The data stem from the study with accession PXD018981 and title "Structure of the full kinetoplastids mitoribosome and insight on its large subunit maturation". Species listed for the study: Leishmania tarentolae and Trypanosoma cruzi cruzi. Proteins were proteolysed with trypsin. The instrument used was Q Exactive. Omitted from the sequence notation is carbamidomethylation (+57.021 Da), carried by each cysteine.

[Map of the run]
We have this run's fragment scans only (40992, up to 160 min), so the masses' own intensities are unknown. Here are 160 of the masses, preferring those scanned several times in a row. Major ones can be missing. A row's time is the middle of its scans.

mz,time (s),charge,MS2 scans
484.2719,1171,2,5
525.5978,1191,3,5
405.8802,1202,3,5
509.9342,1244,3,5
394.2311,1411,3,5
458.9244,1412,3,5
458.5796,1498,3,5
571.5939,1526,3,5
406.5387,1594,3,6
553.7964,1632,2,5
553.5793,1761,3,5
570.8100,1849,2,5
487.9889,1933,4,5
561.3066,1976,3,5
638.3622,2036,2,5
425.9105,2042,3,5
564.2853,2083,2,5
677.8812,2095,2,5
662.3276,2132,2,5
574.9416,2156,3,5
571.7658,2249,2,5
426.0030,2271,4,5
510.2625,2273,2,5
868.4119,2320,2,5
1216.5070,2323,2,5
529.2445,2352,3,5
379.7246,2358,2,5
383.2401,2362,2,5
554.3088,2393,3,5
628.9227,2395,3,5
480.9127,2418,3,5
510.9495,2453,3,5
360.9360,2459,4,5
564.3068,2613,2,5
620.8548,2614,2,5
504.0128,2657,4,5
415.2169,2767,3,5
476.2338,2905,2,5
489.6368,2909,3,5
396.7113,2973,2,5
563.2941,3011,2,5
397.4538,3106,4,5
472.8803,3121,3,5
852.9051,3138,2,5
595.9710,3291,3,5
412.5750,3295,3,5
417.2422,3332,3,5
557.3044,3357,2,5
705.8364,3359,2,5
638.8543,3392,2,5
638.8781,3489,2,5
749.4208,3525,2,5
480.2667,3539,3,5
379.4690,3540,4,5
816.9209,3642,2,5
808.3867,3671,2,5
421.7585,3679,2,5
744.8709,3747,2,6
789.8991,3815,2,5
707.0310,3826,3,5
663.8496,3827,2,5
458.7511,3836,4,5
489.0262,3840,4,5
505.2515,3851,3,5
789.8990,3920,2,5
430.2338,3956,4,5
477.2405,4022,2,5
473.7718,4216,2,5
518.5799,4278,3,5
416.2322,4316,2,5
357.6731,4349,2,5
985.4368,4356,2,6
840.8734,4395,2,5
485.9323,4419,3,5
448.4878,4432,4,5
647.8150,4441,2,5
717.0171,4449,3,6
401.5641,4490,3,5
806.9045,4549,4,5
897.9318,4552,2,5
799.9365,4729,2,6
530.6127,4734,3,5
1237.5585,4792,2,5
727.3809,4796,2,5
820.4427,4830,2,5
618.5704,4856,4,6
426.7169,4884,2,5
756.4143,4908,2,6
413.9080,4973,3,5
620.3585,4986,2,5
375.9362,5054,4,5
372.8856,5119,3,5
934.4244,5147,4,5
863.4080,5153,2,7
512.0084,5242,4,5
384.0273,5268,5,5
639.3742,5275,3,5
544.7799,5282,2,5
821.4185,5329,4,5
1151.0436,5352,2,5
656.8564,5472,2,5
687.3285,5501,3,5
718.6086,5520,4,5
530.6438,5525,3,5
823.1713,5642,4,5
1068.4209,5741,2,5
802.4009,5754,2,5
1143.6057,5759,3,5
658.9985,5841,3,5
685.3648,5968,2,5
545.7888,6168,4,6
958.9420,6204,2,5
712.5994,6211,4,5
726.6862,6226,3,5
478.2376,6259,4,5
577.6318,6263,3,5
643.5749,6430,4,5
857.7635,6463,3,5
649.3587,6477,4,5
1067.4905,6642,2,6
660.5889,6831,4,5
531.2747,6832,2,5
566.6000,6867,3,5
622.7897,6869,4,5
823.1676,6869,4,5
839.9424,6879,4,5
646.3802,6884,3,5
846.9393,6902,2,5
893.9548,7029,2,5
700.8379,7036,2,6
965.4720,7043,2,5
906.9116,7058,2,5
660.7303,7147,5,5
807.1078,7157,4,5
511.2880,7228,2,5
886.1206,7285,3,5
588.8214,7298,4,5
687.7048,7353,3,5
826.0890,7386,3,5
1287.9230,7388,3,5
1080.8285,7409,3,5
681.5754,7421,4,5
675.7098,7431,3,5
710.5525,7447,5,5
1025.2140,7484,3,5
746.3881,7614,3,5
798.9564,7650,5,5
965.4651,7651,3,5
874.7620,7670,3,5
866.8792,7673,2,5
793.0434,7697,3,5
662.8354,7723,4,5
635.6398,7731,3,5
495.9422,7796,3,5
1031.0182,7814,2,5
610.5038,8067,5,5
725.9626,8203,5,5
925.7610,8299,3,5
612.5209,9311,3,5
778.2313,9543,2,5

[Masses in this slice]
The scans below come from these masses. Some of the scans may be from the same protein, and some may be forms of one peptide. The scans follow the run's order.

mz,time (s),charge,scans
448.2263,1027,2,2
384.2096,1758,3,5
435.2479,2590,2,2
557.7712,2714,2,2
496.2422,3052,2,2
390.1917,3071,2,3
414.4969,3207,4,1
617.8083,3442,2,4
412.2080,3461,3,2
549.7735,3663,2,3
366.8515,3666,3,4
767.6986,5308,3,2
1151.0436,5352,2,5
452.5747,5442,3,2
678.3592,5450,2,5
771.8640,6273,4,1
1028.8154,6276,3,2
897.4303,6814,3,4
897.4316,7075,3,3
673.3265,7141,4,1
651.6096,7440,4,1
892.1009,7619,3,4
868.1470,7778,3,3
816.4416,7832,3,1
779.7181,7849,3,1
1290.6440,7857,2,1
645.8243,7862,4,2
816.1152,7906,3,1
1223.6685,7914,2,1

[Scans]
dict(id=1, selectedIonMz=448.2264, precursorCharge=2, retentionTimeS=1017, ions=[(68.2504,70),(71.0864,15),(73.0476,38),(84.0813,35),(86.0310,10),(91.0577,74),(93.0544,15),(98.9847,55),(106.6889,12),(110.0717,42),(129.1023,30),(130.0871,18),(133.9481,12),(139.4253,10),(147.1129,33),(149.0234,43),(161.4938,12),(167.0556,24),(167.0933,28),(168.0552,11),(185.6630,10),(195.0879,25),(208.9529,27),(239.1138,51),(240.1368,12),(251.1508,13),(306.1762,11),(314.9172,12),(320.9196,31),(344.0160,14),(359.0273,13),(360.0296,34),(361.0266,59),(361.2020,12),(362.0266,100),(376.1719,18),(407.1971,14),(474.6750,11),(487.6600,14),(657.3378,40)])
Fragment matches:
- y1, 147.1129
- y3, 407.1971
- y5, 657.3378
- b2, 239.1138
- b3, 376.1719
- y1-H2O, 129.1023
- y1-NH3, 130.0871
- imm(K-NH3), 84.0813
- imm(H), 110.0717
Match: THHLMEK
Confidence: 0.95
Other contenders: none
Protein: Uncharacterized protein (LtaPh_3535400, A0A640KU25)

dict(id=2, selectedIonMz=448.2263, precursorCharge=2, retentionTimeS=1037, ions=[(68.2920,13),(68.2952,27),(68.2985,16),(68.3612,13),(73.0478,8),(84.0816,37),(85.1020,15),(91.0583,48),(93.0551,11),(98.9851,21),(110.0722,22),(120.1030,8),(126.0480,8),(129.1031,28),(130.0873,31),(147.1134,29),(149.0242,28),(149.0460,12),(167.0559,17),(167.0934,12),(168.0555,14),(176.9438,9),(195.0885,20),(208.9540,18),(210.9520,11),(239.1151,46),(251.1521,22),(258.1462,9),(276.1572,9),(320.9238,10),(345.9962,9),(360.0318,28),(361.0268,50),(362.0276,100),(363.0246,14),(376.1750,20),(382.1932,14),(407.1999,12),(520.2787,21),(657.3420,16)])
The same precursor as scan 1 and at about the same time. Shared peaks include scan 1's b2, b3, y1, y3 and y5.
Fragment matches:
- y1, 147.1134
- y2, 276.1572
- y3, 407.1999
- y4, 520.2787
- y5, 657.3420
- b2, 239.1151
- b3, 376.1750
- y1-H2O, 129.1031
- y1-NH3, 130.0873
- y2-H2O, 258.1462
- int. HLM, 382.1932
- imm(K-NH3), 84.0816
- imm(H), 110.0722
Match: THHLMEK
Confidence: 0.99
Other contenders: none
Protein: Uncharacterized protein (LtaPh_3535400, A0A640KU25)

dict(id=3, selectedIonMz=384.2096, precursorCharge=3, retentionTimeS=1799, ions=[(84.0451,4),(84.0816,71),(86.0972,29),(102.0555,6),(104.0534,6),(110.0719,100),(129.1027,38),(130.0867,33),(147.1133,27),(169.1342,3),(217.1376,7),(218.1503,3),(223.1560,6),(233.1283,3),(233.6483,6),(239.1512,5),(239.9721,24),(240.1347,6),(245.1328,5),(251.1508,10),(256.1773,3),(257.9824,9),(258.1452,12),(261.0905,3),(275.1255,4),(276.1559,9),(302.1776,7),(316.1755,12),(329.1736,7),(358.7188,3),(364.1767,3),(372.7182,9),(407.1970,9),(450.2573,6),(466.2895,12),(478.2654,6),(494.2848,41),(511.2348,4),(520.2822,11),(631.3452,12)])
Relative to scan 1, the neutral mass is about 255.17 Da heavier. Shared peaks include scan 1's y1 and y3. Moved by the same mass: that scan's b2 to 494.2848 (b4 here), b3 to 631.3452 (b5 here).
Fragment matches:
- y1, 147.1133
- y2, 276.1559
- y3, 407.1970
- y4, 520.2822
- y5++, 329.1736
- b2, 256.1773
- b4, 494.2848
- b5, 631.3452
- b5++, 316.1755
- b6++, 372.7182
- y1-H2O, 129.1027
- y1-NH3, 130.0867
- y2-H2O, 258.1452
- b2-NH3, 239.1512
- a4, 466.2895
- int. LM-CO, 217.1376
- int. HL-CO, 223.1560
- int. LM, 245.1328
- int. HL, 251.1508
- int. ME, 261.0905
- int. HH, 275.1255
- int. HLME, 511.2348
- imm(E-H2O), 84.0451
- imm(K-NH3), 84.0816
- imm(L/I), 86.0972
- imm(E), 102.0555
- imm(M), 104.0534
- imm(H), 110.0719
Match: VRTHHLMEK
Confidence: 0.99
Other contenders: none
Protein: Uncharacterized protein (LtaPh_3535400, A0A640KU25)

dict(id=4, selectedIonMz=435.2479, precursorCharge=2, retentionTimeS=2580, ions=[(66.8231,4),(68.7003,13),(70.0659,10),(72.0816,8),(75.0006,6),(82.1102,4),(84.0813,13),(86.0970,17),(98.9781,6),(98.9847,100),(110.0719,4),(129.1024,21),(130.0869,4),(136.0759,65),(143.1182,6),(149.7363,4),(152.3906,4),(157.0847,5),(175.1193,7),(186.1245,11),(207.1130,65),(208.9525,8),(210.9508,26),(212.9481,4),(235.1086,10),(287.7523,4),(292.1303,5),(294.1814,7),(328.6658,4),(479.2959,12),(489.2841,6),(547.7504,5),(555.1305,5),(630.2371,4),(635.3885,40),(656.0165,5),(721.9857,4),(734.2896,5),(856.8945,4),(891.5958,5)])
Fragment matches:
- y2, 294.1814
- y4, 479.2959
- y6, 635.3885
- b2, 235.1086
- b3, 292.1303
- y1-H2O, 129.1024
- y1-NH3, 130.0869
- a2, 207.1130
- int. GK, 186.1245
- imm(V), 72.0816
- imm(K-NH3), 84.0813
- imm(Y), 136.0759
Match: AYGVGKFK
Confidence: 0.90
Other contenders: none
Protein: Uncharacterized protein (LtaPh_3535400, A0A640KU25)

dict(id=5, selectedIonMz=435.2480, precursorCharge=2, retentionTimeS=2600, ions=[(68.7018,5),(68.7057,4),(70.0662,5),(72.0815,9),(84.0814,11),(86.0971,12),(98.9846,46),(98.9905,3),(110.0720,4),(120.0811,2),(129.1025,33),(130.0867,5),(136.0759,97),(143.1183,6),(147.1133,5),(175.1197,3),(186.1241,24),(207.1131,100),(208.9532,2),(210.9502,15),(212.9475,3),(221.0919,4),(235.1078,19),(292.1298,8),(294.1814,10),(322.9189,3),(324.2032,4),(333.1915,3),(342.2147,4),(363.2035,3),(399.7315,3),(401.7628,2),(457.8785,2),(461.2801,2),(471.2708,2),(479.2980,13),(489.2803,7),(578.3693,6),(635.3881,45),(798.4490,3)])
The same precursor as scan 4 and at about the same time. Recurring here: scan 4's b2, b3, y2, y4 and y6.
Fragment matches:
- y1, 147.1133
- y2, 294.1814
- y4, 479.2980
- y5, 578.3693
- y6, 635.3881
- y7, 798.4490
- y7++, 399.7315
- b2, 235.1078
- b3, 292.1298
- y1-H2O, 129.1025
- y1-NH3, 130.0867
- a2, 207.1131
- int. GK, 186.1241
- int. YG, 221.0919
- int. GKF, 333.1915
- int. GVGK, 342.2147
- imm(V), 72.0815
- imm(K-NH3), 84.0814
- imm(F), 120.0811
- imm(Y), 136.0759
Match: AYGVGKFK
Confidence: 0.99
Other contenders: none
Protein: Uncharacterized protein (LtaPh_3535400, A0A640KU25)

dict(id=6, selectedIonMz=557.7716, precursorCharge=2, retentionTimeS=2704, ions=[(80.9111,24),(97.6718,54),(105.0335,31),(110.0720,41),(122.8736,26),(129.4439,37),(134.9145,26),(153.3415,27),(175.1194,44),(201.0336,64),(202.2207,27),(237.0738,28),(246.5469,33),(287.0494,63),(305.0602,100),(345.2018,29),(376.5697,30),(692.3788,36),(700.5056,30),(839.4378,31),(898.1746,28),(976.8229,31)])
Fragment matches:
- y1, 175.1194
- y5, 692.3788
- y6, 839.4378
Match: AGM(+15.99)FPEKYR
Confidence: 0.90
Other contenders: none
Protein: Uncharacterized protein (LtaPh_0503500, A0A640K7X8)

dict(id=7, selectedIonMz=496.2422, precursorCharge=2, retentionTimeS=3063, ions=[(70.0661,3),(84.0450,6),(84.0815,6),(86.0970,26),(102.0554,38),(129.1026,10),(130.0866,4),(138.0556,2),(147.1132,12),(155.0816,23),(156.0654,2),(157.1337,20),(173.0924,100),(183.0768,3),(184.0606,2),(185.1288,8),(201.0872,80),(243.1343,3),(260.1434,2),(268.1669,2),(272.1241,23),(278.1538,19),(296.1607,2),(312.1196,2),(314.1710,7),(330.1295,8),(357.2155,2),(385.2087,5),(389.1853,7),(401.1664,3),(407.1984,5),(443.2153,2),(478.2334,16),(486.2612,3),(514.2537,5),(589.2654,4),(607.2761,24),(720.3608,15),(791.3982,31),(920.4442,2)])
Fragment matches:
- y1, 147.1132
- y2, 278.1538
- y3, 407.1984
- y4, 478.2334
- y5, 607.2761
- y6, 720.3608
- y7, 791.3982
- y8, 920.4442
- b2, 201.0872
- b3, 272.1241
- b4, 385.2087
- b5, 514.2537
- y1-H2O, 129.1026
- y1-NH3, 130.0866
- y2-H2O, 260.1434
- y3-H2O, 389.1853
- y5-H2O, 589.2654
- b2-H2O, 183.0768
- a2, 173.0924
- a4, 357.2155
- int. AI-CO, 157.1337
- int. AI, 185.1288
- int. IE, 243.1343
- int. EAI-H2O, 296.1607
- int. EAE-H2O, 312.1196
- int. EAI, 314.1710
- int. EAE, 330.1295
- int. EAIE, 443.2153
- imm(E-H2O), 84.0450
- imm(K-NH3), 84.0815
- imm(L/I), 86.0970
- imm(E), 102.0554
Match: AEAIEAEMK
Confidence: 0.99
Other contenders: none
Protein: Uncharacterized protein (LtaPh_0503500, A0A640K7X8)

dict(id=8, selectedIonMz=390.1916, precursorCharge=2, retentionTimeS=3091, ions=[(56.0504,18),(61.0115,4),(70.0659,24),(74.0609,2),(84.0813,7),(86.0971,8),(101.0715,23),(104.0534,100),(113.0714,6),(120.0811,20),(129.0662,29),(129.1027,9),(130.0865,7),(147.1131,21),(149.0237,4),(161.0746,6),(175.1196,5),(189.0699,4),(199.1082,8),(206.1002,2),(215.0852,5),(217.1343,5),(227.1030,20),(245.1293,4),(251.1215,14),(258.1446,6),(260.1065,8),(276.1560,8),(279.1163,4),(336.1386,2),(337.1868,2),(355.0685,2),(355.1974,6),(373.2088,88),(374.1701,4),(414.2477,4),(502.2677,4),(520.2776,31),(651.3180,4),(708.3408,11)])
Fragment matches:
- y1, 147.1131
- y2, 276.1560
- y3, 373.2088
- y4, 520.2776
- y5, 651.3180
- y6, 708.3408
- b2, 129.0662
- b3, 260.1065
- y1-H2O, 129.1027
- y1-NH3, 130.0865
- y2-H2O, 258.1446
- y3-H2O, 355.1974
- y4-H2O, 502.2677
- a2, 101.0715
- int. GM-CO, 161.0746
- int. GM, 189.0699
- int. PE-CO, 199.1082
- int. FP-CO, 217.1343
- int. PE, 227.1030
- int. FP, 245.1293
- int. MF-CO, 251.1215
- int. MF, 279.1163
- int. GMF, 336.1386
- int. FPE, 374.1701
- imm(P), 70.0659
- imm(K-NH3), 84.0813
- imm(M), 104.0534
- imm(F), 120.0811
Match: AGMFPEK
Confidence: 0.99
Other contenders: none
Protein: Uncharacterized protein (LtaPh_0503500, A0A640K7X8)

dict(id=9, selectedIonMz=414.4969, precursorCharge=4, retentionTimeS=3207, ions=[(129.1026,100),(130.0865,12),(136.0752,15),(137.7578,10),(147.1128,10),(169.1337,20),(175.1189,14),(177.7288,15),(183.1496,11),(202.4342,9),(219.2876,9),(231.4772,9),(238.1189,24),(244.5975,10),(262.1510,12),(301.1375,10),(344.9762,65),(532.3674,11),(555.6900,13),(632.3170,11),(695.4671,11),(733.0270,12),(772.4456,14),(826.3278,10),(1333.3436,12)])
Fragment matches: none
Match: no reliable match

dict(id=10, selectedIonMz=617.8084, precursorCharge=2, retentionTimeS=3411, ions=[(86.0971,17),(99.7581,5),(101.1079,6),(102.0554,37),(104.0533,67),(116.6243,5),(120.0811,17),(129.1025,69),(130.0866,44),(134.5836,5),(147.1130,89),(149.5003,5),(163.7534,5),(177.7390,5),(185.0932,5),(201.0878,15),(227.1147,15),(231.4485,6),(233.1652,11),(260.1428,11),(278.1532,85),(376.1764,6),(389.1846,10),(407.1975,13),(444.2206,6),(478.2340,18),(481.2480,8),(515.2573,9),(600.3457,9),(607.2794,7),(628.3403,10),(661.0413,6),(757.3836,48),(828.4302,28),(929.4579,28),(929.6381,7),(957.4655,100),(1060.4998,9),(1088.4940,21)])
Against scan 7, this peptide measures about 243.13 Da heavier. Recurring here: that scan's y1, y2, y3, y4 and y5. Moved by the same mass: scan 7's b2 to 444.2206 (b4 here), b3 to 515.2573 (b5 here), b4 to 628.3403 (b6 here), b5 to 757.3836 (b7 here).
Fragment matches:
- y1, 147.1130
- y2, 278.1532
- y3, 407.1975
- y4, 478.2340
- y5, 607.2794
- b4, 444.2206
- b5, 515.2573
- b6, 628.3403
- b7, 757.3836
- b8, 828.4302
- b9, 957.4655
- b10, 1088.4940
- y1-H2O, 129.1025
- y1-NH3, 130.0866
- y2-H2O, 260.1428
- y3-H2O, 389.1846
- b2-NH3, 227.1147
- a6, 600.3457
- int. AE, 201.0878
- imm(L/I), 86.0971
- imm(K), 101.1079
- imm(E), 102.0554
- imm(M), 104.0533
Match: SRAEAIEAEMK
Confidence: 0.99
Other contenders: none
Protein: Uncharacterized protein (LtaPh_0503500, A0A640K7X8)

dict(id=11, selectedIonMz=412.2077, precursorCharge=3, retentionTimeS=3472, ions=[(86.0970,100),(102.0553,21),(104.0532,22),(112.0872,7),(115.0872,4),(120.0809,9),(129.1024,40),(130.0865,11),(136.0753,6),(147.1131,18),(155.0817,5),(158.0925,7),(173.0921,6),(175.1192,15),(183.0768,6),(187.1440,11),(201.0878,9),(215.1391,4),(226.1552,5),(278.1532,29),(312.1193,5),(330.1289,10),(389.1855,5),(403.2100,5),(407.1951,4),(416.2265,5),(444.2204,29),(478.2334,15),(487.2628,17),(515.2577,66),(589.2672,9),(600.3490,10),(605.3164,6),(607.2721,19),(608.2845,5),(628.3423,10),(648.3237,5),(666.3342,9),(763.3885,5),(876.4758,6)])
Same neutral mass as scan 10, in a different charge state. The peaks in common include that scan's b4, b5, b6, y1, y2, y3, y4 and y5.
Fragment matches:
- y1, 147.1131
- y2, 278.1532
- y3, 407.1951
- y4, 478.2334
- y5, 607.2721
- b3++, 158.0925
- b4, 444.2204
- b5, 515.2577
- b6, 628.3423
- y1-H2O, 129.1024
- y1-NH3, 130.0865
- y3-H2O, 389.1855
- y5-H2O, 589.2672
- a4, 416.2265
- a5, 487.2628
- a6, 600.3490
- int. AE-CO, 173.0921
- int. AE-H2O, 183.0768
- int. AE, 201.0878
- int. EAE-H2O, 312.1193
- int. EAE, 330.1289
- imm(L/I), 86.0970
- imm(E), 102.0553
- imm(M), 104.0532
- imm(R-NH3), 112.0872
Match: SRAEAIEAEMK
Confidence: 0.99
Other contenders: none
Protein: Uncharacterized protein (LtaPh_0503500, A0A640K7X8)

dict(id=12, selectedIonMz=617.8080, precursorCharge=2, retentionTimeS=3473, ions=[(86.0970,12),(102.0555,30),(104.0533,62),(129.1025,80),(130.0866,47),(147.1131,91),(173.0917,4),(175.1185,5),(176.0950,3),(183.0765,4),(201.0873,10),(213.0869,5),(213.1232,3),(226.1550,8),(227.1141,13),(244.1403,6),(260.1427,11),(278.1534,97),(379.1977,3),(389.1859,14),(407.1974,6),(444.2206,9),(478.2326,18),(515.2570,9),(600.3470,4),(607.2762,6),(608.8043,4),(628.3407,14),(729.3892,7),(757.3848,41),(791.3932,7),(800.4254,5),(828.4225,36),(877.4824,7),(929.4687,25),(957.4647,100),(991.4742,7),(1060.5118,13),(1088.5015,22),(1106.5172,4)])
The same neutral mass as scan 11, at another charge and at about the same time. The peaks in common include that scan's b4, b5, b6, y1, y2, y3, y4 and y5.
Fragment matches:
- y1, 147.1131
- y2, 278.1534
- y3, 407.1974
- y4, 478.2326
- y5, 607.2762
- y7, 791.3932
- y9, 991.4742
- b2, 244.1403
- b4, 444.2206
- b5, 515.2570
- b6, 628.3407
- b7, 757.3848
- b7++, 379.1977
- b8, 828.4225
- b9, 957.4647
- b10, 1088.5015
- y1-H2O, 129.1025
- y1-NH3, 130.0866
- y2-H2O, 260.1427
- y3-H2O, 389.1859
- b2-NH3, 227.1141
- a6, 600.3470
- a7, 729.3892
- a8, 800.4254
- a9, 929.4687
- a10, 1060.5118
- precursor-H2O++, 608.8043
- int. AE-CO, 173.0917
- int. AE-H2O, 183.0765
- int. AE, 201.0873
- imm(L/I), 86.0970
- imm(E), 102.0555
- imm(M), 104.0533
Match: SRAEAIEAEMK
Confidence: 0.99
Other contenders: none
Protein: Uncharacterized protein (LtaPh_0503500, A0A640K7X8)

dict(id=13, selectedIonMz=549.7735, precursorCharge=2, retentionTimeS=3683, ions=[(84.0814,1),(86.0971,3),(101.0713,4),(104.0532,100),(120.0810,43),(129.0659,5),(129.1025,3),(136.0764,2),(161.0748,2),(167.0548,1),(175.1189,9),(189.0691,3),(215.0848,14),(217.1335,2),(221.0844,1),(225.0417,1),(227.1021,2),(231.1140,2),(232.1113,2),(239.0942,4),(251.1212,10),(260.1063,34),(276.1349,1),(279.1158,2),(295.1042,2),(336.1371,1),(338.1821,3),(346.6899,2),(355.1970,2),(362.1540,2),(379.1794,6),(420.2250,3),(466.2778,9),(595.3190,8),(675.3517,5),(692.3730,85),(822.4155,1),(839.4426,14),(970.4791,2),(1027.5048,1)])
Against scan 6, the neutral mass is about 16.00 Da lighter. The peaks in common include scan 6's y1, y5 and y6.
Fragment matches:
- y1, 175.1189
- y2, 338.1821
- y3, 466.2778
- y4, 595.3190
- y5, 692.3730
- y5++, 346.6899
- y6, 839.4426
- y6++, 420.2250
- y7, 970.4791
- y8, 1027.5048
- b2, 129.0659
- b3, 260.1063
- y5-NH3, 675.3517
- y6-NH3, 822.4155
- a2, 101.0713
- a3, 232.1113
- int. GM-CO, 161.0748
- int. GM, 189.0691
- int. PE, 227.1021
- int. MF-CO, 251.1212
- int. MF, 279.1158
- int. GMF, 336.1371
- int. PEK, 355.1970
- imm(K-NH3), 84.0814
- imm(M), 104.0532
- imm(F), 120.0810
- imm(Y), 136.0764
Match: AGMFPEKYR
Confidence: 0.99
Other contenders: none
Protein: Uncharacterized protein (LtaPh_0503500, A0A640K7X8)

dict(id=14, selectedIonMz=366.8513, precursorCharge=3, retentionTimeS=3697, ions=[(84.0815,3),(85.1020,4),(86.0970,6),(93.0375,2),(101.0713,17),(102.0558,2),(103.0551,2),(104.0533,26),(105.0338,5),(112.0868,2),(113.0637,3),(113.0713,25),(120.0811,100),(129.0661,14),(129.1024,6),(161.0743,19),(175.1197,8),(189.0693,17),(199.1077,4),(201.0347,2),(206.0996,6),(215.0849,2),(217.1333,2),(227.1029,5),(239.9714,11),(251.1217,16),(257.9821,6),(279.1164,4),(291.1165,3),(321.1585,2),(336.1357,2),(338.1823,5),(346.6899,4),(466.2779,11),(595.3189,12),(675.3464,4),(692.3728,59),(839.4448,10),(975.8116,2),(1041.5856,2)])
Same neutral mass as scan 13, in a different charge state and at about the same time. Shared peaks include scan 13's b2, y1, y2, y3, y4, y5, y5++ and y6.
Fragment matches:
- y1, 175.1197
- y2, 338.1823
- y3, 466.2779
- y4, 595.3189
- y5, 692.3728
- y5++, 346.6899
- y6, 839.4448
- b2, 129.0661
- y2-NH3, 321.1585
- y5-NH3, 675.3464
- a2, 101.0713
- int. GM-CO, 161.0743
- int. GM, 189.0693
- int. PE-CO, 199.1077
- int. PE, 227.1029
- int. MF-CO, 251.1217
- int. MF, 279.1164
- int. GMF, 336.1357
- imm(K-NH3), 84.0815
- imm(E), 102.0558
- imm(M), 104.0533
- imm(R-NH3), 112.0868
- imm(F), 120.0811
Match: AGMFPEKYR
Confidence: 0.99
Other contenders: none
Protein: Uncharacterized protein (LtaPh_0503500, A0A640K7X8)

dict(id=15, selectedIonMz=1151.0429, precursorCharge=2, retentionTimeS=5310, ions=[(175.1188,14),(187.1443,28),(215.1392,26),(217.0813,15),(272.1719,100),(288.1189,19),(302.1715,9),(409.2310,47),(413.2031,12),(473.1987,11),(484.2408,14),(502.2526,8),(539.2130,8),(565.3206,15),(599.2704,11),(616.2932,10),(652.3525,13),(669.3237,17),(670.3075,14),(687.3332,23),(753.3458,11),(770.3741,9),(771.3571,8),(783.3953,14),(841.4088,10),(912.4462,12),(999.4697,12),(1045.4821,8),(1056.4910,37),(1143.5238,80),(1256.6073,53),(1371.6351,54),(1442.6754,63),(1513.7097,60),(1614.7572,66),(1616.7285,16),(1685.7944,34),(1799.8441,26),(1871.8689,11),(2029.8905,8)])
Fragment matches:
- y1, 175.1188
- y2, 272.1719
- y3, 409.2310
- y5, 565.3206
- y6, 652.3525
- y7, 783.3953
- y9, 999.4697
- y10, 1056.4910
- y11, 1143.5238
- y12, 1256.6073
- y13, 1371.6351
- y14, 1442.6754
- y15, 1513.7097
- y16, 1614.7572
- y17, 1685.7944
- y18, 1799.8441
- b2, 215.1392
- b3, 302.1715
- b5, 502.2526
- b6, 616.2932
- b7, 687.3332
- b11, 1045.4821
- b4-H2O, 413.2031
- b5-H2O, 484.2408
- b6-NH3, 599.2704
- b7-H2O, 669.3237
- b7-NH3, 670.3075
- b8-H2O, 770.3741
- b8-NH3, 771.3571
- b9-H2O, 841.4088
- a2, 187.1443
- int. SE, 217.0813
- int. SEA, 288.1189
Match: TLSEANATAADISGSEMSGVHPR
Confidence: 0.99
Other contenders: none
Protein: Uncharacterized protein (LtaPh_0503500, A0A640K7X8)

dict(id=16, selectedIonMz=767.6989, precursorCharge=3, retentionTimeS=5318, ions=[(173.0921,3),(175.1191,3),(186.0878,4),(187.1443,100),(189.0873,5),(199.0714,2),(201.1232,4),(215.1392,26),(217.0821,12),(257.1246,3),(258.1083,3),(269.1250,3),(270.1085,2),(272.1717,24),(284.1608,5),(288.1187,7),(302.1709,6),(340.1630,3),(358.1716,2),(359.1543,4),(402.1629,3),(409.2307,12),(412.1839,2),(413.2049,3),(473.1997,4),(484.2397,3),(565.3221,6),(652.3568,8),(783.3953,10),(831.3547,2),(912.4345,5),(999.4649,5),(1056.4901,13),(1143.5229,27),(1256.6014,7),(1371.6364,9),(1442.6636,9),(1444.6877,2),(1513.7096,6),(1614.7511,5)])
Same neutral mass as scan 15, in a different charge state and at about the same time. Shared peaks include that scan's y9, y10, y11, y12, y13, y14, y15 and y16.
Fragment matches:
- y1, 175.1191
- y2, 272.1717
- y3, 409.2307
- y5, 565.3221
- y6, 652.3568
- y7, 783.3953
- y8, 912.4345
- y9, 999.4649
- y10, 1056.4901
- y11, 1143.5229
- y12, 1256.6014
- y13, 1371.6364
- y14, 1442.6636
- y15, 1513.7096
- y16, 1614.7511
- b2, 215.1392
- b3, 302.1709
- b3-H2O, 284.1608
- b4-H2O, 413.2049
- b5-H2O, 484.2397
- a2, 187.1443
- int. AT, 173.0921
- int. AN, 186.0878
- int. SE-CO, 189.0873
- int. SE-H2O, 199.0714
- int. LS, 201.1232
- int. SE, 217.0821
- int. ANA, 257.1246
- int. AAD, 258.1083
- int. SEA-H2O, 270.1085
- int. SEA, 288.1187
- int. ANAT, 358.1716
- int. TAAD, 359.1543
- int. SEAN, 402.1629
Match: TLSEANATAADISGSEMSGVHPR
Confidence: 0.99
Other contenders: none
Protein: Uncharacterized protein (LtaPh_0503500, A0A640K7X8)

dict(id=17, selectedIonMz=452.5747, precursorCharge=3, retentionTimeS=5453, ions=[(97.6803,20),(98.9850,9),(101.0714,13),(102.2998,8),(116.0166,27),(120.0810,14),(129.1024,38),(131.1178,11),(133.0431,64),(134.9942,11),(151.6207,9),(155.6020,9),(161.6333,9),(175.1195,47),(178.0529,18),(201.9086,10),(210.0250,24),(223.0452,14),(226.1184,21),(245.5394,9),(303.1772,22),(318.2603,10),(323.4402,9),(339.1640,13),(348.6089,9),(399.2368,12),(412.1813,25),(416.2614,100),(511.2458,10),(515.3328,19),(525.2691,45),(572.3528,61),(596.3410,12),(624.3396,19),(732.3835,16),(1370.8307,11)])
Fragment matches:
- y1, 175.1195
- y2, 303.1772
- y3, 416.2614
- y4, 515.3328
- y5, 572.3528
- y6, 732.3835
- b5, 525.2691
- b6, 624.3396
- y3-NH3, 399.2368
- a6, 596.3410
- int. PQ, 226.1184
- int. PQAD, 412.1813
- imm(Q), 101.0714
- imm(C(cam)), 133.0431
Match: LPQADVCGVLQR
Confidence: 0.99
Other contenders: none
Protein: Uncharacterized protein (LtaPh_0503500, A0A640K7X8)

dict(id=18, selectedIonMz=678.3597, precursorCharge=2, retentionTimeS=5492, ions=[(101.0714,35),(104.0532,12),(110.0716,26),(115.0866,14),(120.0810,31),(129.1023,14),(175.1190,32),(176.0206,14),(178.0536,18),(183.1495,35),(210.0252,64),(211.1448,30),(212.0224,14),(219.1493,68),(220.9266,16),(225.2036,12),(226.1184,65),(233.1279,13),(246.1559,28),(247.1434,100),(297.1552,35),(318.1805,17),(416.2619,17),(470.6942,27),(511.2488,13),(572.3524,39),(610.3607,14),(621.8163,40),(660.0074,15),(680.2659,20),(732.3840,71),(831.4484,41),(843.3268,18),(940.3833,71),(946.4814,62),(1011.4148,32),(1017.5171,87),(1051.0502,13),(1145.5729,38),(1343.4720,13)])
The same neutral mass as scan 17, at another charge. Shared peaks include that scan's y1, y3, y5 and y6.
Fragment matches:
- y1, 175.1190
- y3, 416.2619
- y5, 572.3524
- y6, 732.3840
- y7, 831.4484
- y8, 946.4814
- y9, 1017.5171
- y10, 1145.5729
- y11++, 621.8163
- b2, 211.1448
- a2, 183.1495
- int. PQA, 297.1552
- int. PQADV, 511.2488
- imm(Q), 101.0714
Match: LPQADVCGVLQR
Confidence: 0.99
Other contenders: none
Protein: Uncharacterized protein (LtaPh_0503500, A0A640K7X8)

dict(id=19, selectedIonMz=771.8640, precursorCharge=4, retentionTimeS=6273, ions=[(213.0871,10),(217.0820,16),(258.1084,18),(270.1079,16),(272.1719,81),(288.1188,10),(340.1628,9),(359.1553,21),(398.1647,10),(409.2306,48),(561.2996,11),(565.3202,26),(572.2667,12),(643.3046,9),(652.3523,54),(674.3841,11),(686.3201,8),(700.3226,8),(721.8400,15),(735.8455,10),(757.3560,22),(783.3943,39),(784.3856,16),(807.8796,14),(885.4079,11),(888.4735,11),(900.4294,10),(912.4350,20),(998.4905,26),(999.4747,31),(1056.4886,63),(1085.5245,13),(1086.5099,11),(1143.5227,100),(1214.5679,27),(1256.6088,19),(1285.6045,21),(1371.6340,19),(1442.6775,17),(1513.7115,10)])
Compared with scan 16, the neutral mass is about 783.35 Da heavier. Shared peaks include that scan's y8, y9, y10, y11, y12, y13, y14 and y15. Shifted by that mass: that scan's b2 to 998.4905 (b10 here), b3 to 1085.5245 (b11 here).
Fragment matches:
- y2, 272.1719
- y3, 409.2306
- y5, 565.3202
- y6, 652.3523
- y7, 783.3943
- y8, 912.4350
- y9, 999.4747
- y10, 1056.4886
- y11, 1143.5227
- y11++, 572.2667
- y12, 1256.6088
- y13, 1371.6340
- y13++, 686.3201
- y14, 1442.6775
- y14++, 721.8400
- y15, 1513.7115
- y15++, 757.3560
- y16++, 807.8796
- y18++, 900.4294
- b5, 398.1647
- b9, 885.4079
- b10, 998.4905
- b11, 1085.5245
- b12, 1214.5679
- b13, 1285.6045
- b13++, 643.3046
- b14++, 700.3226
- b15++, 735.8455
- int. PD, 213.0871
- int. DT, 217.0820
- int. AAD, 258.1084
- int. GPD, 270.1079
- int. SEA, 288.1188
- int. TAAD, 359.1553
Match: AGGPDTERTLSEANATAADISGSEMSGVHPR
Confidence: 0.99
Other contenders: none
Protein: Uncharacterized protein (LtaPh_0503500, A0A640K7X8)

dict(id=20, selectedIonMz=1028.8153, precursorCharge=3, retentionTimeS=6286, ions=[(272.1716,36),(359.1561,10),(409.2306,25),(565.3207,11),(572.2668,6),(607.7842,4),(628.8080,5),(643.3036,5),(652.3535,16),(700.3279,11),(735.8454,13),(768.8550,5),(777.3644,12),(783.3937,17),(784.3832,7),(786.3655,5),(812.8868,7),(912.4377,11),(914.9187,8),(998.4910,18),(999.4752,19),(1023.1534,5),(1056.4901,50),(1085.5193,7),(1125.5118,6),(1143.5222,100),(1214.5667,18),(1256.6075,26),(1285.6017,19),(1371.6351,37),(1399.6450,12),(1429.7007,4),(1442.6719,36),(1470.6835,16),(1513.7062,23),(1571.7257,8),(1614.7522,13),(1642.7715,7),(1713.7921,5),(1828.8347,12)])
Same neutral mass as scan 19, at another charge and at about the same time. Recurring here: that scan's y9, y10, y11, y11++, y12, y13, y14 and y15.
Fragment matches:
- y2, 272.1716
- y3, 409.2306
- y5, 565.3207
- y6, 652.3535
- y7, 783.3937
- y8, 912.4377
- y9, 999.4752
- y10, 1056.4901
- y11, 1143.5222
- y11++, 572.2668
- y12, 1256.6075
- y12++, 628.8080
- y13, 1371.6351
- y14, 1442.6719
- y15, 1513.7062
- y16, 1614.7522
- b10, 998.4910
- b11, 1085.5193
- b12, 1214.5667
- b12++, 607.7842
- b13, 1285.6017
- b13++, 643.3036
- b14, 1399.6450
- b14++, 700.3279
- b15, 1470.6835
- b15++, 735.8454
- b16, 1571.7257
- b16++, 786.3655
- b17, 1642.7715
- b18, 1713.7921
- b19, 1828.8347
- b19++, 914.9187
- y11-H2O, 1125.5118
- b16-H2O++, 777.3644
- b17-H2O++, 812.8868
- int. TAAD, 359.1561
Match: AGGPDTERTLSEANATAADISGSEMSGVHPR
Confidence: 0.99
Other contenders: none
Protein: Uncharacterized protein (LtaPh_0503500, A0A640K7X8)

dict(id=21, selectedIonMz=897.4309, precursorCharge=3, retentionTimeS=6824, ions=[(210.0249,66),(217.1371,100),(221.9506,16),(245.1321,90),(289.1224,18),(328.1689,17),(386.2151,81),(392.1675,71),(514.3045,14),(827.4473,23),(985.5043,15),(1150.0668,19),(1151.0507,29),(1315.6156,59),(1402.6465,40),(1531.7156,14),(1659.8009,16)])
Fragment matches:
- y4, 386.2151
- y5, 514.3045
- y8, 827.4473
- y12, 1315.6156
- y13, 1402.6465
- y21++, 1150.0668
- b2, 245.1321
- b3, 392.1675
- b3-CH4SO, 328.1689
- a2, 217.1371
Match: MIM(+15.99)PSLETLQQSPEMMAQNKPGGR
Confidence: 0.85
Other contenders: none
Protein: Uncharacterized protein (LtaPh_3535400, A0A640KU25)

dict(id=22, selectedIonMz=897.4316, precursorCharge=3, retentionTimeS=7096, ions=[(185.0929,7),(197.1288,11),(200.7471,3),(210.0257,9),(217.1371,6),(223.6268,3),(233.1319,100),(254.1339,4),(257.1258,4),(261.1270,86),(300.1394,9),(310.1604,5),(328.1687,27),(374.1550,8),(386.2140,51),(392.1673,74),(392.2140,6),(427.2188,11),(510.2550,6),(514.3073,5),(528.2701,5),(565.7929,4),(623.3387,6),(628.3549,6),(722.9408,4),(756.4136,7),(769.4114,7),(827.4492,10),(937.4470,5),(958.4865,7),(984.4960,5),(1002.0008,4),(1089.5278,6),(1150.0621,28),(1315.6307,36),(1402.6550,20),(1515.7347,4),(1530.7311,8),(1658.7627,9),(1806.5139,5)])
The same precursor as scan 21, but 5 min later. A modification may sit on another residue here, which would move the fragments between the two sites. Shared peaks include scan 21's b3, y4, y5, y8, y12, y13 and y21++.
Fragment matches:
- y4, 386.2140
- y5, 514.3073
- y6, 628.3549
- y7, 756.4136
- y8, 827.4492
- y9, 958.4865
- y10, 1089.5278
- y12, 1315.6307
- y13, 1402.6550
- y14, 1530.7311
- y15, 1658.7627
- y21++, 1150.0621
- b2, 261.1270
- b3, 392.1673
- b2-CH4SO, 197.1288
- b3-CH4SO, 328.1687
- b3-H2O, 374.1550
- a2, 233.1319
- int. PS, 185.0929
- int. QQ, 257.1258
- int. PSLE, 427.2188
- int. PSLET, 528.2701
Match: M(+15.99)IMPSLETLQQSPEMMAQNKPGGR
Confidence: 0.98
Other contenders: none
Protein: Uncharacterized protein (LtaPh_3535400, A0A640KU25)

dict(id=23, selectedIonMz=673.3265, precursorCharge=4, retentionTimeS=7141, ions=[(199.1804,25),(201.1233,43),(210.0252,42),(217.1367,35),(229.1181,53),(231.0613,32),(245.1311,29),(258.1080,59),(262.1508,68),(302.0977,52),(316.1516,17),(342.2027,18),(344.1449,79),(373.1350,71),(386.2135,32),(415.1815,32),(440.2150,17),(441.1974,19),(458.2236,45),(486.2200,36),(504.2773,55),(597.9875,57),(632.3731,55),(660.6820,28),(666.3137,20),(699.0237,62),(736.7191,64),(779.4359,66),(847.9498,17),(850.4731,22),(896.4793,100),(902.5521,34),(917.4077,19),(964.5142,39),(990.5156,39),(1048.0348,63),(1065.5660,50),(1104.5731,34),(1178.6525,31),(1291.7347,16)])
Fragment matches:
- y4, 386.2135
- y12++, 666.3137
- b2, 245.1311
- a2, 217.1367
Match: MIMPSLETLQQSPEMM(+15.99)AQNKPGGR
Confidence: 0.35
Other contenders: MIMPSLETLQQSPEM(+15.99)MAQNKPGGR, probability 0.25
The site of the modification is ambiguous.
Protein: Uncharacterized protein (LtaPh_3535400, A0A640KU25), if the peptide is right
Looks chimeric with: AADDLLDSTPHEHLLTNAFKLESR (4+), giving b3 258.1080, y2 262.1508, b4 373.1350, b5 486.2200, y4 504.2773, y5 632.3731, y6 779.4359, y7 850.4731, y9 1065.5660, y10 1178.6525, y11 1291.7347

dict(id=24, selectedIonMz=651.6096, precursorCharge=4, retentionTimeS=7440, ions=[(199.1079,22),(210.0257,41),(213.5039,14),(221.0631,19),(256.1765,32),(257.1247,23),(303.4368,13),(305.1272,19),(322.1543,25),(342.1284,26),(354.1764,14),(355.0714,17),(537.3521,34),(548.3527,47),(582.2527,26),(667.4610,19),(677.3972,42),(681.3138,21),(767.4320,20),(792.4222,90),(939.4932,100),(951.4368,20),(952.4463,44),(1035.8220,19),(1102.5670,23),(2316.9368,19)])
Fragment matches:
- y4, 548.3527
- y5, 677.3972
- y6, 792.4222
- y7, 939.4932
- y8, 1102.5670
- b2, 256.1765
- b5, 537.3521
- int. QQ, 257.1247
- int. PQQ, 354.1764
Match: RVPALLKPQQGGQQYFN(+0.98)EFLIR
Confidence: 0.90
Other contenders: none
Protein: Uncharacterized protein (LtaPh_0503500, A0A640K7X8)

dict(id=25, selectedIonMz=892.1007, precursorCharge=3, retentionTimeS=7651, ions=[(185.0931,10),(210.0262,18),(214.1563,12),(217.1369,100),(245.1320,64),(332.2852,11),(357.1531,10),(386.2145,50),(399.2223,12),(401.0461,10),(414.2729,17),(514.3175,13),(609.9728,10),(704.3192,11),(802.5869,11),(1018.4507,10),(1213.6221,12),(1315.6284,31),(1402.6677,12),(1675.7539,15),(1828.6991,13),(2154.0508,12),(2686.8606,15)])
Against scan 21, this peptide measures about 15.99 Da lighter. Shared peaks include scan 21's b2, y4, y5, y12 and y13.
Fragment matches:
- y4, 386.2145
- y5, 514.3175
- y12, 1315.6284
- y13, 1402.6677
- b2, 245.1320
- a2, 217.1369
- int. PS, 185.0931
Match: MIMPSLETLQQSPEMMAQNKPGGR
Confidence: 0.60
Other contenders: none
Protein: Uncharacterized protein (LtaPh_3535400, A0A640KU25), if the peptide is right

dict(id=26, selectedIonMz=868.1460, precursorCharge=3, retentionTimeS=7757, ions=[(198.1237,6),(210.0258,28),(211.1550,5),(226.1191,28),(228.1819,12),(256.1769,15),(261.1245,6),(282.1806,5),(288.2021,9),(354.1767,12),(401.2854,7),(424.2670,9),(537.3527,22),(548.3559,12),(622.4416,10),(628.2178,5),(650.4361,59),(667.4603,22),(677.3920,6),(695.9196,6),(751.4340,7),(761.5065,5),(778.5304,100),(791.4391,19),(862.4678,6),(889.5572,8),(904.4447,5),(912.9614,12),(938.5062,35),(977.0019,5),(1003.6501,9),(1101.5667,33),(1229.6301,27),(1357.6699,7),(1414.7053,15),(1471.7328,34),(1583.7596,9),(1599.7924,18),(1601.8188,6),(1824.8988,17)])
Relative to scan 24, this peptide measures about 0.99 Da lighter. Shared peaks include that scan's b2, b5, y4 and y5. Moved by the same mass: that scan's y6 to 791.4391, y7 to 938.5062, y8 to 1101.5667.
Fragment matches:
- y2, 288.2021
- y3, 401.2854
- y4, 548.3559
- y5, 677.3920
- y6, 791.4391
- y7, 938.5062
- y8, 1101.5667
- y9, 1229.6301
- y11, 1414.7053
- y12, 1471.7328
- y13, 1599.7924
- y15, 1824.8988
- y15++, 912.9614
- y16++, 977.0019
- b2, 256.1769
- b4, 424.2670
- b5, 537.3527
- b6, 650.4361
- b7, 778.5304
- b9, 1003.6501
- b14++, 751.4340
- y15-NH3++, 904.4447
- b7-NH3, 761.5065
- a2, 228.1819
- a6, 622.4416
- precursor-NH3+++, 862.4678
- int. PQ-CO, 198.1237
- int. PQ, 226.1191
- int. PAL, 282.1806
- int. PQQ, 354.1767
Match: RVPALLKPQQGGQQYFNEFLIR
Confidence: 0.99
Other contenders: none
Protein: Uncharacterized protein (LtaPh_0503500, A0A640K7X8)

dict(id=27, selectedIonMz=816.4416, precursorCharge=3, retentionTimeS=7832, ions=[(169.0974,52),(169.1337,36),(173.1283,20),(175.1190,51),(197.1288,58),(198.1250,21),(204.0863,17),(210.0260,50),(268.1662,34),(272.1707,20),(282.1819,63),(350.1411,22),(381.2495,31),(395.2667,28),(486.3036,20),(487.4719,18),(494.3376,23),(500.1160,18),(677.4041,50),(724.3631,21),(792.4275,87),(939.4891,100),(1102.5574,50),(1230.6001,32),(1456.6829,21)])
Relative to scan 24, this peptide measures about 156.11 Da lighter. Recurring here: that scan's y5, y6, y7 and y8. Shifted by that mass: that scan's b5 to 381.2495 (b4 here).
Fragment matches:
- y1, 175.1190
- y5, 677.4041
- y6, 792.4275
- y7, 939.4891
- y8, 1102.5574
- b2, 197.1288
- b3, 268.1662
- b4, 381.2495
- b5, 494.3376
- a2, 169.1337
- int. PA, 169.0974
- int. PAL, 282.1819
- int. PALL, 395.2667
Match: VPALLKPQQGGQQYFN(+0.98)EFLIR
Confidence: 0.98
Other contenders: none
Protein: Uncharacterized protein (LtaPh_0503500, A0A640K7X8)

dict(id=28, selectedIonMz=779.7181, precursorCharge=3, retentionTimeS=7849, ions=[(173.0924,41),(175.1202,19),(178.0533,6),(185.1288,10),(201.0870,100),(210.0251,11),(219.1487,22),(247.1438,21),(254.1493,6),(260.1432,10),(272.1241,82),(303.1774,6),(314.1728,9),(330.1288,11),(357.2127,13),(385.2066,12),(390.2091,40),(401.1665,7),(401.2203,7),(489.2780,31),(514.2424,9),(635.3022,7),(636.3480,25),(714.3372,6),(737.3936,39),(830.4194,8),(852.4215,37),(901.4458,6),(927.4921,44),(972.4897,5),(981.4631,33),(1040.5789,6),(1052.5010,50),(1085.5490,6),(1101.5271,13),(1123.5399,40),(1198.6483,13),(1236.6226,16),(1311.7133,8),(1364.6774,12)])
Against scan 7, this peptide measures about 1345.66 Da heavier. The peaks in common include scan 7's b2, b3 and b4.
Fragment matches:
- y1, 175.1202
- y2, 303.1774
- y3, 390.2091
- y4, 489.2780
- y5, 636.3480
- y6, 737.3936
- y7, 852.4215
- y8, 981.4631
- y9, 1052.5010
- y10, 1123.5399
- y11, 1236.6226
- y12, 1364.6774
- b2, 201.0870
- b3, 272.1241
- b4, 385.2066
- b7, 714.3372
- b10, 1101.5271
- a2, 173.0924
- a4, 357.2127
- int. AI, 185.1288
- int. FV-CO, 219.1487
- int. FV, 247.1438
- int. MK, 260.1432
- int. EAI, 314.1728
- int. EAE, 330.1288
Match: AEAIEAEMKQLAAEDTFVSQR
Confidence: 0.99
Other contenders: none
Protein: Uncharacterized protein (LtaPh_0503500, A0A640K7X8)

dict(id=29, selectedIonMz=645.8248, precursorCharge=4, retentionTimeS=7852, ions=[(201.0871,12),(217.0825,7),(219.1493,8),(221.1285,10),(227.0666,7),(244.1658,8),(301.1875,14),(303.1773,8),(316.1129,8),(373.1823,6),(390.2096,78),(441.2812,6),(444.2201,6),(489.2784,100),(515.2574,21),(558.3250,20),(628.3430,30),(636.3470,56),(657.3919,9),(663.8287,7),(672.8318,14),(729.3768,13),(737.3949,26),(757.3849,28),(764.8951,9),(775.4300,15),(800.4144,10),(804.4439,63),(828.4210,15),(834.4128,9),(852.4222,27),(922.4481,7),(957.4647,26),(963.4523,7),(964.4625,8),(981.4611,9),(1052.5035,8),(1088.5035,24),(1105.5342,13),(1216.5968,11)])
Compared with scan 28, the neutral mass is about 243.14 Da heavier. The peaks in common include scan 28's y2, y3, y4, y5, y6, y7, y8 and y9. Moved by the same mass: scan 28's b2 to 444.2201 (b4 here), b3 to 515.2574 (b5 here), b4 to 628.3430 (b6 here), b7 to 957.4647 (b9 here).
Fragment matches:
- y2, 303.1773
- y3, 390.2096
- y4, 489.2784
- y5, 636.3470
- y6, 737.3949
- y7, 852.4222
- y8, 981.4611
- y9, 1052.5035
- b4, 444.2201
- b5, 515.2574
- b6, 628.3430
- b7, 757.3849
- b8, 828.4210
- b9, 957.4647
- b10, 1088.5035
- b11, 1216.5968
- b12++, 672.8318
- b13++, 729.3768
- b14++, 764.8951
- b15++, 800.4144
- b17++, 922.4481
- y3-NH3, 373.1823
- y7-H2O, 834.4128
- y8-H2O, 963.4523
- y10-H2O, 1105.5342
- b12-H2O++, 663.8287
- b18-NH3++, 964.4625
- int. AE, 201.0871
- int. DT, 217.0825
- int. AED, 316.1129
- int. KQLA, 441.2812
Match: SRAEAIEAEMKQLAAEDTFVSQR
Confidence: 0.99
Other contenders: none
Protein: Uncharacterized protein (LtaPh_0503500, A0A640K7X8)

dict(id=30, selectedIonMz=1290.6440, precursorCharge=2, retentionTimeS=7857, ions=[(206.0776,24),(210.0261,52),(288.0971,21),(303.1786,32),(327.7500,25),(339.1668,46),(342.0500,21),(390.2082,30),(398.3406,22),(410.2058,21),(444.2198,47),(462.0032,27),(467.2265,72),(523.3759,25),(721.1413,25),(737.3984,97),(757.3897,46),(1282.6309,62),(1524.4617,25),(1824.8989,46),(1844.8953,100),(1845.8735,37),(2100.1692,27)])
Same neutral mass as scan 29, in a different charge state and at about the same time. The peaks in common include that scan's b4, b7, y2, y3 and y6.
Fragment matches:
- y2, 303.1786
- y3, 390.2082
- y6, 737.3984
- b4, 444.2198
- b7, 757.3897
Match: SRAEAIEAEMKQLAAEDTFVSQR
Confidence: 0.60
Other contenders: none
Protein: Uncharacterized protein (LtaPh_0503500, A0A640K7X8), if the peptide is right

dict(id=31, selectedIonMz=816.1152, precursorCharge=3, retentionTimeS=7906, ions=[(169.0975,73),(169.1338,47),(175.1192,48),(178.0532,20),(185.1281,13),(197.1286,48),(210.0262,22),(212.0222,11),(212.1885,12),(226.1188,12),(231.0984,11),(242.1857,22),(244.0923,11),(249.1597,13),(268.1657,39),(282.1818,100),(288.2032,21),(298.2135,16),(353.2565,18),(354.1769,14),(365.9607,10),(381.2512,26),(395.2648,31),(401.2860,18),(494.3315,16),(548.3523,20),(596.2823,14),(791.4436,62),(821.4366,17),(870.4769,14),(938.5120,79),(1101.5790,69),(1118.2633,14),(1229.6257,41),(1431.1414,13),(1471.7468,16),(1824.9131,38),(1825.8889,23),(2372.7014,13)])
Compared with scan 27, the neutral mass is about 0.98 Da lighter. Shared peaks include that scan's b2, b3, b4, b5 and y1. Shifted by that mass: that scan's y6 to 791.4436, y7 to 938.5120, y8 to 1101.5790.
Fragment matches:
- y1, 175.1192
- y2, 288.2032
- y3, 401.2860
- y4, 548.3523
- y6, 791.4436
- y7, 938.5120
- y8, 1101.5790
- y9, 1229.6257
- y12, 1471.7468
- y15, 1824.9131
- b2, 197.1286
- b3, 268.1657
- b4, 381.2512
- b5, 494.3315
- a2, 169.1338
- a4, 353.2565
- int. PA, 169.0975
- int. AL, 185.1281
- int. PQ, 226.1188
- int. LK, 242.1857
- int. NE, 244.0923
- int. PAL, 282.1818
- int. ALL, 298.2135
- int. PQQ, 354.1769
- int. PALL, 395.2648
- int. PQQGGQ, 596.2823
Match: VPALLKPQQGGQQYFNEFLIR
Confidence: 0.99
Other contenders: none
Protein: Uncharacterized protein (LtaPh_0503500, A0A640K7X8)

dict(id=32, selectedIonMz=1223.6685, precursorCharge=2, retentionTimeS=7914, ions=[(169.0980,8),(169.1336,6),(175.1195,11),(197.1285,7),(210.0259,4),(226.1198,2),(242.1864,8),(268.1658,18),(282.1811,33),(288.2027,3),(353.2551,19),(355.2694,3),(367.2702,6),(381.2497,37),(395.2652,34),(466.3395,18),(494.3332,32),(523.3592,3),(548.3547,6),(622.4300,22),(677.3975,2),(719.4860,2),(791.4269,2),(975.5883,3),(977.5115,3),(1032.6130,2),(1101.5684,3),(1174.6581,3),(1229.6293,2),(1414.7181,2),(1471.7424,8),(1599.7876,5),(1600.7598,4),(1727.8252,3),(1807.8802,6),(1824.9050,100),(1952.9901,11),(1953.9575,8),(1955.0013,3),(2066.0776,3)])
The same neutral mass as scan 31, in a different charge state and at about the same time. Shared peaks include that scan's y1, y2, y4, y6, y8, y9, y12 and y15.
Fragment matches:
- y1, 175.1195
- y2, 288.2027
- y4, 548.3547
- y5, 677.3975
- y6, 791.4269
- y8, 1101.5684
- y9, 1229.6293
- y11, 1414.7181
- y12, 1471.7424
- y13, 1599.7876
- y14, 1727.8252
- y15, 1824.9050
- y16, 1952.9901
- y17, 2066.0776
- b2, 197.1285
- b3, 268.1658
- b4, 381.2497
- b5, 494.3332
- b6, 622.4300
- b7, 719.4860
- b9, 975.5883
- b10, 1032.6130
- y15-NH3, 1807.8802
- a2, 169.1336
- a4, 353.2551
- a5, 466.3395
- int. PA, 169.0980
- int. PQ, 226.1198
- int. LK, 242.1864
- int. PAL, 282.1811
- int. LLK, 355.2694
- int. PALL, 395.2652
- int. PALLK, 523.3592
Match: VPALLKPQQGGQQYFNEFLIR
Confidence: 0.99
Other contenders: none
Protein: Uncharacterized protein (LtaPh_0503500, A0A640K7X8)

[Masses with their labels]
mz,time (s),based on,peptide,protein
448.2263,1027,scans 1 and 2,THHLMEK,Uncharacterized protein (A0A640KU25)
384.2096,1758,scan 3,VRTHHLMEK,Uncharacterized protein (A0A640KU25)
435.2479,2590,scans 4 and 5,AYGVGKFK,Uncharacterized protein (A0A640KU25)
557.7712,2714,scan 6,AGM(+15.99)FPEKYR,Uncharacterized protein (A0A640K7X8)
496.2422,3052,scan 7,AEAIEAEMK,Uncharacterized protein (A0A640K7X8)
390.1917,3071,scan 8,AGMFPEK,Uncharacterized protein (A0A640K7X8)
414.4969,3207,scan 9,unknown,-
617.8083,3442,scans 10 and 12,SRAEAIEAEMK,Uncharacterized protein (A0A640K7X8)
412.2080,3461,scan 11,SRAEAIEAEMK,Uncharacterized protein (A0A640K7X8)
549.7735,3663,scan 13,AGMFPEKYR,Uncharacterized protein (A0A640K7X8)
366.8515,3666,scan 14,AGMFPEKYR,Uncharacterized protein (A0A640K7X8)
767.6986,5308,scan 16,TLSEANATAADISGSEMSGVHPR,Uncharacterized protein (A0A640K7X8)
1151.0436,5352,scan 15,TLSEANATAADISGSEMSGVHPR,Uncharacterized protein (A0A640K7X8)
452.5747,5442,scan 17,LPQADVCGVLQR,Uncharacterized protein (A0A640K7X8)
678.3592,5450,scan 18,LPQADVCGVLQR,Uncharacterized protein (A0A640K7X8)
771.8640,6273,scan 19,AGGPDTERTLSEANATAADISGSEMSGVHPR,Uncharacterized protein (A0A640K7X8)
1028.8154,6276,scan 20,AGGPDTERTLSEANATAADISGSEMSGVHPR,Uncharacterized protein (A0A640K7X8)
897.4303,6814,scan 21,MIM(+15.99)PSLETLQQSPEMMAQNKPGGR,Uncharacterized protein (A0A640KU25)
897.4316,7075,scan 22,M(+15.99)IMPSLETLQQSPEMMAQNKPGGR,Uncharacterized protein (A0A640KU25)
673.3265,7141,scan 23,MIMPSLETLQQSPEMM(+15.99)AQNKPGGR (only a guess),"Uncharacterized protein (A0A640KU25), if the peptide is right"
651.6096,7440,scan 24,RVPALLKPQQGGQQYFN(+0.98)EFLIR,Uncharacterized protein (A0A640K7X8)
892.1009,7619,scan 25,MIMPSLETLQQSPEMMAQNKPGGR (uncertain),"Uncharacterized protein (A0A640KU25), if the peptide is right"
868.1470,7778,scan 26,RVPALLKPQQGGQQYFNEFLIR,Uncharacterized protein (A0A640K7X8)
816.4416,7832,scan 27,VPALLKPQQGGQQYFN(+0.98)EFLIR,Uncharacterized protein (A0A640K7X8)
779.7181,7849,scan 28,AEAIEAEMKQLAAEDTFVSQR,Uncharacterized protein (A0A640K7X8)
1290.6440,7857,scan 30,SRAEAIEAEMKQLAAEDTFVSQR (uncertain),"Uncharacterized protein (A0A640K7X8), if the peptide is right"
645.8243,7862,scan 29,SRAEAIEAEMKQLAAEDTFVSQR,Uncharacterized protein (A0A640K7X8)
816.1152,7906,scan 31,VPALLKPQQGGQQYFNEFLIR,Uncharacterized protein (A0A640K7X8)
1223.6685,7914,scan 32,VPALLKPQQGGQQYFNEFLIR,Uncharacterized protein (A0A640K7X8)

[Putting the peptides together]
- Scans 1, 2, 3, 4, 5, 21 and 22: 4 peptides of Uncharacterized protein (LtaPh_3535400, A0A640KU25). These scans cover residues 377-417 of its 440 residues. Scans 23 and 25 may belong here too.
- Scans 6, 7, 8, 10, 11, 12, 13, 14, 15, 16, 17, 18, 19, 20, 24, 26, 27, 28, 29, 31 and 32: 11 peptides of Uncharacterized protein (LtaPh_0503500, A0A640K7X8). These scans cover residues 18-48 and 71-136 of its 375 residues. Scan 30 may belong here too.